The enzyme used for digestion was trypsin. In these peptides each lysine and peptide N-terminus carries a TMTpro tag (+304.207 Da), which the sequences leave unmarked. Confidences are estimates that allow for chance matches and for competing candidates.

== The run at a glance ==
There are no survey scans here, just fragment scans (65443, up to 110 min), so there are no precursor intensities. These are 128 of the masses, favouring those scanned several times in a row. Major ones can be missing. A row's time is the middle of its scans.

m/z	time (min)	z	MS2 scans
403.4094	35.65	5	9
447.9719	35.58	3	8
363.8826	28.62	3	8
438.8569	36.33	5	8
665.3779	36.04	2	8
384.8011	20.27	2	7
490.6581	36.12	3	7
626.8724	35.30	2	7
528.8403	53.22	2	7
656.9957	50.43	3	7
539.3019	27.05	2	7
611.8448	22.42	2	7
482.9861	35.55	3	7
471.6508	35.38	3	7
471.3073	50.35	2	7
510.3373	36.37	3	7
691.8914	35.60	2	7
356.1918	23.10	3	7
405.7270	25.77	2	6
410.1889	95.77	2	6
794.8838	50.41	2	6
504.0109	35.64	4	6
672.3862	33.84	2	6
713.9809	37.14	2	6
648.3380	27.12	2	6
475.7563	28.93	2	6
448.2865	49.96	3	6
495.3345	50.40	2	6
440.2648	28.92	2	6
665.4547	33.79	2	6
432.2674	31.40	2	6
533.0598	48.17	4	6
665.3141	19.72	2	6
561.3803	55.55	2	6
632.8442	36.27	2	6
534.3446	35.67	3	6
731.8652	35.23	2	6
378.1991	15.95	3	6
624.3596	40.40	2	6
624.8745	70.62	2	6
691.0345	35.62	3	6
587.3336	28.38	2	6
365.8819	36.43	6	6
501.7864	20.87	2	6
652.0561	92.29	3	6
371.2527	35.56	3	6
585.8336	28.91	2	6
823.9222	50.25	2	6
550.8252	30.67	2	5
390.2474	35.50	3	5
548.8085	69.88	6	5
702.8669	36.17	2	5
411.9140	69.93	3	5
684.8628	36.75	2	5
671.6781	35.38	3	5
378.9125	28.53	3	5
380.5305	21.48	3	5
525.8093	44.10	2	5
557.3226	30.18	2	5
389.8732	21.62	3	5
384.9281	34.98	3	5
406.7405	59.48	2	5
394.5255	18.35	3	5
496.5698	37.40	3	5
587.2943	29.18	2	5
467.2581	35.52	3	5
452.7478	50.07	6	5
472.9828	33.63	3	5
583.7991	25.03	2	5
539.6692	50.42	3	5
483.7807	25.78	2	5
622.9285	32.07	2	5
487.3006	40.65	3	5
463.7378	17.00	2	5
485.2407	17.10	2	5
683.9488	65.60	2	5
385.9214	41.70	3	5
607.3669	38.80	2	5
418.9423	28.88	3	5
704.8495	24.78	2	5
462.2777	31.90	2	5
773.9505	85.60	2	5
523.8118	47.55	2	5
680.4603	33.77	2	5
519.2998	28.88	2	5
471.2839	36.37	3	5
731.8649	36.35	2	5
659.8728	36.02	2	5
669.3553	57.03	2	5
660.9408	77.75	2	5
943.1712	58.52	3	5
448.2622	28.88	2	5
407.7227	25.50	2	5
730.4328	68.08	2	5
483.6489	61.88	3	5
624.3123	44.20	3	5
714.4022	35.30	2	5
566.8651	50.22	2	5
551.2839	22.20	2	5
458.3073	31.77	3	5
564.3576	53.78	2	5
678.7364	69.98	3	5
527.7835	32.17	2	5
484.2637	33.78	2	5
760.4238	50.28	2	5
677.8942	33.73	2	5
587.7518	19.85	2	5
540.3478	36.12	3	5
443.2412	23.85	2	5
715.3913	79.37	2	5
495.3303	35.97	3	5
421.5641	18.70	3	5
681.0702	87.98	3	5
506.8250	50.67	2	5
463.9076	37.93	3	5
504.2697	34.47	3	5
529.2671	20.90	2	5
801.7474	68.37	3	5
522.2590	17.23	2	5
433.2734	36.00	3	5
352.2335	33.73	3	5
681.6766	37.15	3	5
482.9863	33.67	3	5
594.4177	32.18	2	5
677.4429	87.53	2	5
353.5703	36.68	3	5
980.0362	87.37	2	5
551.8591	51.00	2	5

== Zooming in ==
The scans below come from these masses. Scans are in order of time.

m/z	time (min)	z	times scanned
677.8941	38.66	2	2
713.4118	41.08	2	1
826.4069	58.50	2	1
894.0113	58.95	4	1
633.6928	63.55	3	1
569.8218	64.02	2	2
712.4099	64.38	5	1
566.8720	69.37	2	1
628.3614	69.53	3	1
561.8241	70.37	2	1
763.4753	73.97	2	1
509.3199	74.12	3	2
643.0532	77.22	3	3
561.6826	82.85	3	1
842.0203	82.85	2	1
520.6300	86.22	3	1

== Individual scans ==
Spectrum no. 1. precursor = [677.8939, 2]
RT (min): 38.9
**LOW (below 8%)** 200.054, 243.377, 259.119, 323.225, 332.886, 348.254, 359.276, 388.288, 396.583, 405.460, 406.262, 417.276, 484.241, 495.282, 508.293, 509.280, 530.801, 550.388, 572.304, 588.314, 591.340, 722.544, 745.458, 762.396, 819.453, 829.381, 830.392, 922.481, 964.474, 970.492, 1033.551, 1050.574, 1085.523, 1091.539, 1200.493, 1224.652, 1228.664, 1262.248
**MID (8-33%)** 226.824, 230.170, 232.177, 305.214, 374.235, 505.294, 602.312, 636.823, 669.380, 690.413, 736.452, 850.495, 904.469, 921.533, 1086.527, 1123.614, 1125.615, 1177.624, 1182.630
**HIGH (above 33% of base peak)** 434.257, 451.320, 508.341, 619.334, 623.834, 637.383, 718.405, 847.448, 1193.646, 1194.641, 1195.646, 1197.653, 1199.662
Interpretation: QGEVEGK
Estimated confidence: 30%
Peak identities:
ion	m/z
intact tag	305.214
y1	451.320
y2	508.341
a3	591.340
b3-NH3	602.312
b3	619.334
y3	637.383
p-NH3(2+)	669.380
a4	690.413
b4	718.405
y4	736.452
a5	819.453
b5	847.448
b6	904.469

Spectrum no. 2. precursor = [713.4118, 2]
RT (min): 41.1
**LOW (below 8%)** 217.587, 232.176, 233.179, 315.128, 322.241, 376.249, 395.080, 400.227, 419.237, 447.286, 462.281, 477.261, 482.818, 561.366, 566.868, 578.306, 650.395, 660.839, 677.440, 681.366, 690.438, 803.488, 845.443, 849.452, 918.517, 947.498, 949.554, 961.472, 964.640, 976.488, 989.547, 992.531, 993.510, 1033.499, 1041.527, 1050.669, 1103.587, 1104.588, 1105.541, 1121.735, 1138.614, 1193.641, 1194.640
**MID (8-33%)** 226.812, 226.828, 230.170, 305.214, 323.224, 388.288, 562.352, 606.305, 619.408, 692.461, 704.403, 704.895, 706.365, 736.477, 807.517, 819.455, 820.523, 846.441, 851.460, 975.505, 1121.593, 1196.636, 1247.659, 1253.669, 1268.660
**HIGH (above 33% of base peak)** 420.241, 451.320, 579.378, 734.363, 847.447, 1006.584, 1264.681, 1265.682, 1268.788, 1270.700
Interpretation: N(deam)GEQIQK
Estimated confidence: 99%
Peak identities:
ion	m/z
intact tag	305.214
int. GEQ	315.128
b1	420.241
y1	451.320
b2	477.261
y2-H2O	561.366
y2-NH3	562.352
a3	578.306
y2	579.378
b3	606.305
y3	692.461
p-H2O(2+)	704.403
p-NH3(2+)	704.895
a4	706.365
b4	734.363
y4-NH3	803.488
a5	819.455
y4	820.523
b5	847.447
y5	949.554
b6	975.505
y6	1006.584

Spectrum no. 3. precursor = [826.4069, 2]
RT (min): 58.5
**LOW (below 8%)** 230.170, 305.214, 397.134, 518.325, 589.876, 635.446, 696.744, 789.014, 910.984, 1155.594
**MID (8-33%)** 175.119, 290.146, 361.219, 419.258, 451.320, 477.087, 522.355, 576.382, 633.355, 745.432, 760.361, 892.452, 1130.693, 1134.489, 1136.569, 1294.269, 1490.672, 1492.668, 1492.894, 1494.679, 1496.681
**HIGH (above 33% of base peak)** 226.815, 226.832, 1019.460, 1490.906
Interpretation: NVN(deam)GAMPFPEDR
Estimated confidence: 99%
Peak identities:
ion	m/z
y1	175.119
y2	290.146
intact tag	305.214
b1	419.258
b2	518.325
b3	633.355
y6	760.361
b6	892.452
y9	1019.460
y10	1134.489
b8	1136.569

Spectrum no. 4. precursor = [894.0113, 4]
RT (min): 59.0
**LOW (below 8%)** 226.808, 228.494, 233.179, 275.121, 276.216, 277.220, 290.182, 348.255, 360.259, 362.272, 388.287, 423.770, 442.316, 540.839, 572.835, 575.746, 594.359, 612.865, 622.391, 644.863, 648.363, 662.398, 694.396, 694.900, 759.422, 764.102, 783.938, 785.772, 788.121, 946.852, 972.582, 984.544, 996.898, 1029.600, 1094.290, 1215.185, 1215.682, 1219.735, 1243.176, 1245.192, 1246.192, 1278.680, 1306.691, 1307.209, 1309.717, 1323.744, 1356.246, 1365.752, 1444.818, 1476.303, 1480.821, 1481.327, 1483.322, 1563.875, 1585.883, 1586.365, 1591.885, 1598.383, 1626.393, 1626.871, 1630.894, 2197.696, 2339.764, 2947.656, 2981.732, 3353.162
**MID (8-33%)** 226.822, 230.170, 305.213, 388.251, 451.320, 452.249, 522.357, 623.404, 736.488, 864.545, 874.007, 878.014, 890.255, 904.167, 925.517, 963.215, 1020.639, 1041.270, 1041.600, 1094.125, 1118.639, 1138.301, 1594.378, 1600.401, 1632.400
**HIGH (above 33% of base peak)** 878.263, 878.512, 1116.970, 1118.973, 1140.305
Interpretation: M(ox)PYKGSVENGAYKAQGVQLTAK
Estimated confidence: 99%
Peak identities:
ion	m/z
intact tag	305.213
y5-H2O(2+)	423.770
y1	451.320
b1	452.249
y2	522.357
b4(2+)	572.835
y3	623.404
b6(2+)	644.863
b3-CH4SO	648.363
b7(2+)	694.396
y4	736.488
y5	864.545
p-CH4SO(4+)	878.014
y7	1020.639
y21(3+)	1041.270
y21(3+) iso1	1041.600
y18(2+)	1215.185
y18(2+) iso1	1215.682
y9	1219.735

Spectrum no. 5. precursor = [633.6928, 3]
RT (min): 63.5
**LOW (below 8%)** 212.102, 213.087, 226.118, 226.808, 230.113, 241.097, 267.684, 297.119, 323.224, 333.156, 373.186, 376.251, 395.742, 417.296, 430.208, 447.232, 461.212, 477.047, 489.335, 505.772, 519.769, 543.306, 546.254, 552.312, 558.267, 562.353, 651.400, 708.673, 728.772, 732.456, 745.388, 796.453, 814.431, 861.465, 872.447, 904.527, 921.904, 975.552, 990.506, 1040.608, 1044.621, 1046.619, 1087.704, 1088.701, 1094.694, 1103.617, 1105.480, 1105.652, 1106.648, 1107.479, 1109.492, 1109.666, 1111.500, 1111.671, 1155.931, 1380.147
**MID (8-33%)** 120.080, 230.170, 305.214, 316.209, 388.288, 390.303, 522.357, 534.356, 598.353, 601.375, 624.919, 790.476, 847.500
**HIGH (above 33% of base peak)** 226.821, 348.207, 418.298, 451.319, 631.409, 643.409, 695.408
Interpretation: IPQFGQQTPM(ox)K
Estimated confidence: 99%
Peak identities:
ion	m/z
imm(F)	120.080
int. QT-H2O	212.102
int. PQ	226.118
int. QT	230.113
intact tag	305.214
y3-CH4SO(2+)	316.209
int. QFG	333.156
y3(2+)	348.207
int. PQF	373.186
a1	390.303
b1	418.298
int. PQFG	430.208
y1	451.319
int. QFGQ	461.212
y2-CH4SO	534.356
int. PQFGQ	558.267
y2	598.353
y3-CH4SO	631.409
b3	643.409
y3	695.408
y4-CH4SO	732.456
b4	790.476
y4	796.453
b5	847.500
b6	975.552
b7	1103.617

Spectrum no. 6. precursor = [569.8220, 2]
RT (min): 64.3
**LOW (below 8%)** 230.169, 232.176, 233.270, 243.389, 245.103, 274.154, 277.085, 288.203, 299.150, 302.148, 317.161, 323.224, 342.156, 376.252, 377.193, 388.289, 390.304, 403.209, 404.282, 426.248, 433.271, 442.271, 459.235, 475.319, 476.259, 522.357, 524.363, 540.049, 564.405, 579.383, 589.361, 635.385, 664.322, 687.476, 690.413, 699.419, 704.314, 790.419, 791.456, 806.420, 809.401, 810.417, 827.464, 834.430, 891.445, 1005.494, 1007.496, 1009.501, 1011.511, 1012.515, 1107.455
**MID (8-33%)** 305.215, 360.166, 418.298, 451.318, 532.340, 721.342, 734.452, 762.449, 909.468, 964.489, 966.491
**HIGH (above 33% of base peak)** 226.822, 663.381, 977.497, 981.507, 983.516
Interpretation: LGGMVW(ox)R
Estimated confidence: 65%
Peak identities:
ion	m/z
intact tag	305.215
y2-NH3	360.166
y2	377.193
a1	390.304
b1	418.298
y3-NH3	459.235
b2	475.319
y3	476.259
b3	532.340
a4	635.385
b4	663.381
y5	664.322
y6-NH3	704.314
y6	721.342
a5	734.452
b5	762.449

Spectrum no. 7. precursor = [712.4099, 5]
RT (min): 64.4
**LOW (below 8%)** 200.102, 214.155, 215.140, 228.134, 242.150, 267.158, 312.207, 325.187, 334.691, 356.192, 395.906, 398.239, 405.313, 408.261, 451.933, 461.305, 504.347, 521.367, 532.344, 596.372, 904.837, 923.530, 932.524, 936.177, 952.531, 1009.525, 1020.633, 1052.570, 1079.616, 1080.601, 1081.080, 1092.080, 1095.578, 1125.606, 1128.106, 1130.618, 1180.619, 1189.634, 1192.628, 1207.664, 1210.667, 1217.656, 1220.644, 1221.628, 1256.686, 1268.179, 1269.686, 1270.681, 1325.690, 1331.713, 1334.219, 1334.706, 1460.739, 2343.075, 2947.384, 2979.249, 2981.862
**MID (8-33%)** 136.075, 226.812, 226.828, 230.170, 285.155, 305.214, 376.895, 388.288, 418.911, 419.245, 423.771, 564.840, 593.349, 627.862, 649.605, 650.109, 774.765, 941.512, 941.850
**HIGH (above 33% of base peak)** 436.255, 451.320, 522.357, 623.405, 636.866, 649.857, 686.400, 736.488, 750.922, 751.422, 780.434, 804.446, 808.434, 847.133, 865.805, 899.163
Relative to scan 4, the neutral mass is about 15.00 Da lighter. Shared peaks include scan 4's y1, y2, y3, y4 and y7.
Interpretation: MPYKGSVEN(deam)GAYKAQGVQLTAK
Estimated confidence: 98%
Peak identities:
ion	m/z
imm(Y)	136.075
int. AQ	200.102
int. QL-CO	214.155
int. LT	215.140
int. VQ	228.134
int. QL	242.150
int. QGV	285.155
intact tag	305.214
y3(2+)	312.207
int. AQGV	356.192
int. GVQL	398.239
a1	408.261
y5-H2O(2+)	423.771
b1	436.255
y1	451.320
y2-H2O	504.347
y2	522.357
b4(2+)	564.840
b5(2+)	593.349
int. YK	596.372
y3	623.405
b6-H2O(2+)	627.862
b6(2+)	636.866
b7(2+)	686.400
y4	736.488
b8(2+)	750.922
b8(2+) iso1	751.422
b13(3+)	780.434
b9(2+)	808.434
b16(3+)	865.805
b18(3+)	941.512
b18(3+) iso1	941.850
y7	1020.633
b15(2+)	1269.686

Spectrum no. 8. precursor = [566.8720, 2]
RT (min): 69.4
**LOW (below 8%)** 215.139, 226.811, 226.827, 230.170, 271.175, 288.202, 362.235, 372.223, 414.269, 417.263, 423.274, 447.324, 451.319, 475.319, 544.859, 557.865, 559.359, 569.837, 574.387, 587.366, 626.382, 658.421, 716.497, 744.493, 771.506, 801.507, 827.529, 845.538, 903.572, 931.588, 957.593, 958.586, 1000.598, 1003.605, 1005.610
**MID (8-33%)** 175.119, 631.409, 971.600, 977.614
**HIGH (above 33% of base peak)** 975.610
Interpretation: GIVGITLR
Estimated confidence: 99%
Peak identities:
ion	m/z
y1	175.119
y2-NH3	271.175
y2	288.202
b1	362.235
y3-NH3	372.223
a2	447.324
b2	475.319
p-H2O(2+)	557.865
y5	559.359
b3	574.387
b4	631.409
y6	658.421
a5	716.497
b5	744.493
y7	771.506
b6-H2O	827.529
b6	845.538

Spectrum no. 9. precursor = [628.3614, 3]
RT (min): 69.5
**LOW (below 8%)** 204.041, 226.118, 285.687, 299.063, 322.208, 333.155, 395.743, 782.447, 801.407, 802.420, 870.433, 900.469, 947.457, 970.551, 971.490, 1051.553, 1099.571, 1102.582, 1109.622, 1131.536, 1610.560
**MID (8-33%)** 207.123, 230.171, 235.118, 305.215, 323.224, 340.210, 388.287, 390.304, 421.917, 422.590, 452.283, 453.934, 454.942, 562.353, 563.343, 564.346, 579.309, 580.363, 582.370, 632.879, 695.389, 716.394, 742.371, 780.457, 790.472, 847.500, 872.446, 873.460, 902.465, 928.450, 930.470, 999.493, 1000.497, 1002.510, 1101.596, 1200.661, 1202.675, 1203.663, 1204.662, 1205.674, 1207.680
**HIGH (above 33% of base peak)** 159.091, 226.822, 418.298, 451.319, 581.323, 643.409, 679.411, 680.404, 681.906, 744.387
Compared with scan 5, this peptide measures about 15.99 Da lighter. The peaks in common include that scan's b1, b3, b4, b5 and y1. Moved by the same mass, divided by the ion's charge: scan 5's y3 to 679.411, y3(2+) to 340.210, y4 to 780.457.
Interpretation: IPQFGQQTPMK
Estimated confidence: 99%
Peak identities:
ion	m/z
intact tag	305.215
int. QFG	333.155
y3(2+)	340.210
a1	390.304
b1	418.298
y1	451.319
y2-H2O	564.346
b3	643.409
y3	679.411
y4	780.457
b4	790.472
b5	847.500
b8	1204.662
b8 iso1	1205.674

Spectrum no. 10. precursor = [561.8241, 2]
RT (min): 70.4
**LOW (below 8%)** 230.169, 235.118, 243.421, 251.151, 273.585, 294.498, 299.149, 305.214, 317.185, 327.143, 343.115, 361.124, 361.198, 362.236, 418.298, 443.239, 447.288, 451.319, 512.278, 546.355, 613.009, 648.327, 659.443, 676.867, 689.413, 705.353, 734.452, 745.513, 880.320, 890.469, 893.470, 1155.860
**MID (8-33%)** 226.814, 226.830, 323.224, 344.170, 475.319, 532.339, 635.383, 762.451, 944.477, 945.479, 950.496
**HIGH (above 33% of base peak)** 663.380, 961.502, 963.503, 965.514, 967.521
Interpretation: LGGMVWR
Estimated confidence: 95%
Peak identities:
ion	m/z
intact tag	305.214
y2-NH3	344.170
y2	361.198
b1	418.298
y3-NH3	443.239
b2	475.319
b3	532.339
a4	635.383
y5	648.327
b4	663.380
y6	705.353
a5	734.452
b5	762.451

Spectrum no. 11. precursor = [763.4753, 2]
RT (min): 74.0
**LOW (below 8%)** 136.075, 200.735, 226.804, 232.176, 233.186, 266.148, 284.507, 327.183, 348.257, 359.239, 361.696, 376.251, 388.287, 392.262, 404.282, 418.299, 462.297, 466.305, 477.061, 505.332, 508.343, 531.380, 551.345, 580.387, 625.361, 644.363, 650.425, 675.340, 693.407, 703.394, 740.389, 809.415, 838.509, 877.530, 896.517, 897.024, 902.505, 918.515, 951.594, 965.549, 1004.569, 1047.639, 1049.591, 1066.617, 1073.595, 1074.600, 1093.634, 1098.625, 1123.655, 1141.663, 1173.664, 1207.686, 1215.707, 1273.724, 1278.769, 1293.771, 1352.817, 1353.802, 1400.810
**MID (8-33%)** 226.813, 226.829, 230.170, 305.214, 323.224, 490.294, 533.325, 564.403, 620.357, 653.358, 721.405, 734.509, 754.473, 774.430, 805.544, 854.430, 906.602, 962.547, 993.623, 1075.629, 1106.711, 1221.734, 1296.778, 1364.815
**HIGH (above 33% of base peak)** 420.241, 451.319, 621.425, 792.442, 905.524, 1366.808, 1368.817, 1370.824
Interpretation: DISTALGLK
Estimated confidence: 99%
Peak identities:
ion	m/z
intact tag	305.214
b1	420.241
y1	451.319
a2	505.332
b2	533.325
y2	564.403
b3	620.357
y3	621.425
a4	693.407
b4-H2O	703.394
b4	721.405
y4	734.509
p-H2O(2+)	754.473
b5-H2O	774.430
b5	792.442
y5	805.544
a6	877.530
b6	905.524
y6	906.602
b7	962.547
y7	993.623
a8	1047.639
b8	1075.629
y8	1106.711

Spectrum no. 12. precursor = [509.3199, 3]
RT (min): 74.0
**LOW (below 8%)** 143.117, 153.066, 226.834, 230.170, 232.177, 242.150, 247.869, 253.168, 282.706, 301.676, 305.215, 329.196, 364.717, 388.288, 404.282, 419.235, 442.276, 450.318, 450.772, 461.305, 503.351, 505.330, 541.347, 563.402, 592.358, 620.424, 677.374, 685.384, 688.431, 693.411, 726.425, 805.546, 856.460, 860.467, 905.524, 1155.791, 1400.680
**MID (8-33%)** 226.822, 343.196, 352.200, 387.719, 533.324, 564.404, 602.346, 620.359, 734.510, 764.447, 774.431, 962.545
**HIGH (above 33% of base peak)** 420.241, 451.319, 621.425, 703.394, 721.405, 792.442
Same neutral mass as scan 11, in a different charge state and at about the same time. Shared peaks include that scan's b5, b6, b7, y1, y2, y3, y4 and y5.
Interpretation: DISTALGLK
Estimated confidence: 99%
Peak identities:
ion	m/z
int. ALG	242.150
y2(2+)	282.706
intact tag	305.215
int. TALG	343.196
b1	420.241
y1	451.319
a2	505.330
b2	533.324
y2	564.404
a3	592.358
b3-H2O	602.346
b3	620.359
y3	621.425
a4	693.411
b4-H2O	703.394
b4	721.405
y4	734.510
a5	764.447
b5-H2O	774.431
b5	792.442
y5	805.546
b6	905.524
b7	962.545
Probable second peptide in the scan: VVGQLGQVLGPR (3+), giving y3 329.196, y4 442.276, b2 503.351, y5 541.347, b4 688.431, y7 726.425

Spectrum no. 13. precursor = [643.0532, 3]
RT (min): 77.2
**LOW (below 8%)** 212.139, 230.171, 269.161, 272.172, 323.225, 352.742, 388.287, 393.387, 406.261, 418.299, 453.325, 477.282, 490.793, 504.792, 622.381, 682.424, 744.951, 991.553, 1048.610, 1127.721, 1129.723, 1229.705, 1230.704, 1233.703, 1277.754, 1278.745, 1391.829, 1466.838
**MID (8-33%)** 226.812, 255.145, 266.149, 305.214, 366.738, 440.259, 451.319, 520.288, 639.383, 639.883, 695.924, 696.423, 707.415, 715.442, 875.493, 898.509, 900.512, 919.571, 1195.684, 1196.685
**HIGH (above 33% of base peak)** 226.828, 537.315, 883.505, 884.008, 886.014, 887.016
Interpretation: TLGRFELVGIPPAPR
Estimated confidence: 99%
Peak identities:
ion	m/z
y2-NH3	255.145
int. PPA	266.149
y5(2+)	269.161
y2	272.172
intact tag	305.214
b4(2+)	366.738
b1	406.261
y4	440.259
b6(2+)	504.792
y5-NH3	520.288
y5	537.315
b9(2+)	639.383
b9(2+) iso1	639.883
b10(2+)	695.924
b10(2+) iso1	696.423
y7	707.415
b4-NH3	715.442
y9	919.571
b6-NH3	991.553
y10	1048.610
y11	1195.684
y11 iso1	1196.685
b9	1277.754

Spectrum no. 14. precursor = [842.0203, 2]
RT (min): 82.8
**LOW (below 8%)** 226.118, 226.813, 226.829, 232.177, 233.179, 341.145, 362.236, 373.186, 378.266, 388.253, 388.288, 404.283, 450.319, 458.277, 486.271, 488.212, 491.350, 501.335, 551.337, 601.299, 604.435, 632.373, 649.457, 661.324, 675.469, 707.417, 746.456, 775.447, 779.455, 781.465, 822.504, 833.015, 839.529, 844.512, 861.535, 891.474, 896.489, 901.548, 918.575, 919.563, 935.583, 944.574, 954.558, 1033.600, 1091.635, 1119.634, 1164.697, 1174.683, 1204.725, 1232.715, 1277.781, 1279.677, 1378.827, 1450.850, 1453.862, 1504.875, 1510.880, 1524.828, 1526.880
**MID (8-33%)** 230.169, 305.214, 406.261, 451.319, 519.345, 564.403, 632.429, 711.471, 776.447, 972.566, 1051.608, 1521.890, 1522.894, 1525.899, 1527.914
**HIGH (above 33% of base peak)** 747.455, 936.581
Interpretation: TLIDPQFLK
Estimated confidence: 99%
Peak identities:
ion	m/z
int. PQ	226.118
intact tag	305.214
int. DPQ	341.145
int. PQF	373.186
a1	378.266
b1	406.261
y1	451.319
int. PQFL	486.271
int. DPQF	488.212
a2	491.350
b2-H2O	501.335
b2	519.345
y2	564.403
a3	604.435
b3	632.429
y3	711.471
b4	747.455
y4-NH3	822.504
p-H2O(2+)	833.015
y4	839.529
b5	844.512
y5-NH3	919.563
y5	936.581
a6	944.574
b6-H2O	954.558
b6	972.566
y6-H2O	1033.600
y6	1051.608
a7	1091.635
b7	1119.634
y7	1164.697
a8	1204.725
b8	1232.715
y8	1277.781

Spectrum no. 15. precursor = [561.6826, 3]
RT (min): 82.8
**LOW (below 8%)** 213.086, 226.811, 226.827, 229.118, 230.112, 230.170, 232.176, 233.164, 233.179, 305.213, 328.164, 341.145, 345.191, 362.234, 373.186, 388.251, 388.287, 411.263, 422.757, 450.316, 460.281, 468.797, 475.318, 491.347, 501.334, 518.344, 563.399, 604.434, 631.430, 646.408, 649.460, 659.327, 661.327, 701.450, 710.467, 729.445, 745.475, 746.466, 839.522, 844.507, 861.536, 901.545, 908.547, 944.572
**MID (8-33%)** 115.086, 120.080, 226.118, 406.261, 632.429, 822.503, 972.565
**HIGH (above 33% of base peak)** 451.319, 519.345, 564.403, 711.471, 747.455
Same neutral mass as scan 14, at another charge and at about the same time. Shared peaks include scan 14's b3, b4, b5, b6, y1, y2, y3 and y4.
Interpretation: TLIDPQFLK
Estimated confidence: 99%
Peak identities:
ion	m/z
imm(F)	120.080
int. DP	213.086
int. PQ	226.118
int. ID	229.118
intact tag	305.213
int. DPQ	341.145
int. PQF	373.186
b1	406.261
y1	451.319
y5-NH3(2+)	460.281
y5(2+)	468.797
a2	491.347
b2-H2O	501.334
b2	519.345
y2	564.403
a3	604.434
b3	632.429
y3	711.471
b4-H2O	729.445
b4	747.455
y4-NH3	822.503
y4	839.522
b5	844.507
a6	944.572
b6	972.565

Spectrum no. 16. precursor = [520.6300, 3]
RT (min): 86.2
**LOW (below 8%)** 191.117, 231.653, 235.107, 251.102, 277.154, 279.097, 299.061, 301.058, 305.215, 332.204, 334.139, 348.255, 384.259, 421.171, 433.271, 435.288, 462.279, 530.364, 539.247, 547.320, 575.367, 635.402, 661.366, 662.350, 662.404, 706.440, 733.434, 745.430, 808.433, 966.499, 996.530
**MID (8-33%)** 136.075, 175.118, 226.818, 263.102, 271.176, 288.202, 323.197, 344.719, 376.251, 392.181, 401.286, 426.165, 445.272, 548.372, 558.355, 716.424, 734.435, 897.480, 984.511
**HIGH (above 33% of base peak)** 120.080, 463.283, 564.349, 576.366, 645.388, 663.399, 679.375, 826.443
Interpretation: ASLSAFDYLIR
Estimated confidence: 99%
Peak identities:
ion	m/z
imm(F)	120.080
imm(Y)	136.075
y1	175.118
int. FD-CO	235.107
int. DY-CO	251.102
int. FD	263.102
y2-NH3	271.176
int. YL	277.154
int. DY	279.097
y2	288.202
intact tag	305.215
int. AFD	334.139
a1	348.255
b1	376.251
y3-NH3	384.259
int. DYL	392.181
y3	401.286
int. SAFD	421.171
int. FDY	426.165
a2	435.288
b2-H2O	445.272
b2	463.283
int. FDYL	539.247
y4-NH3	547.320
a3	548.372
b3-H2O	558.355
y4	564.349
b3	576.366
a4	635.402
b4-H2O	645.388
y5-H2O	661.366
y5-NH3	662.350
b4	663.399
y5	679.375
a5	706.440
b5-H2O	716.424
b5	734.435
y6-H2O	808.433
y6	826.443
y7	897.480
y8-H2O	966.499
y8	984.511
b7	996.530

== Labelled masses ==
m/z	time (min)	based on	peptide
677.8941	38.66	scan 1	QGEVEGK (only a guess)
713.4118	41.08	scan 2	N(deam)GEQIQK
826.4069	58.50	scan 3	NVN(deam)GAMPFPEDR
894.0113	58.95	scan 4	M(ox)PYKGSVENGAYKAQGVQLTAK
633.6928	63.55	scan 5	IPQFGQQTPM(ox)K
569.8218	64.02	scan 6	LGGMVW(ox)R (uncertain)
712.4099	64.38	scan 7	MPYKGSVEN(deam)GAYKAQGVQLTAK
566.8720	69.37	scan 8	GIVGITLR
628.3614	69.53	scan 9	IPQFGQQTPMK
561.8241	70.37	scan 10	LGGMVWR
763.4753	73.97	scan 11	DISTALGLK
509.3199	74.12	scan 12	DISTALGLK
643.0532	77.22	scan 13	TLGRFELVGIPPAPR
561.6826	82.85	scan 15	TLIDPQFLK
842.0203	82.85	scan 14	TLIDPQFLK
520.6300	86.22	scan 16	ASLSAFDYLIR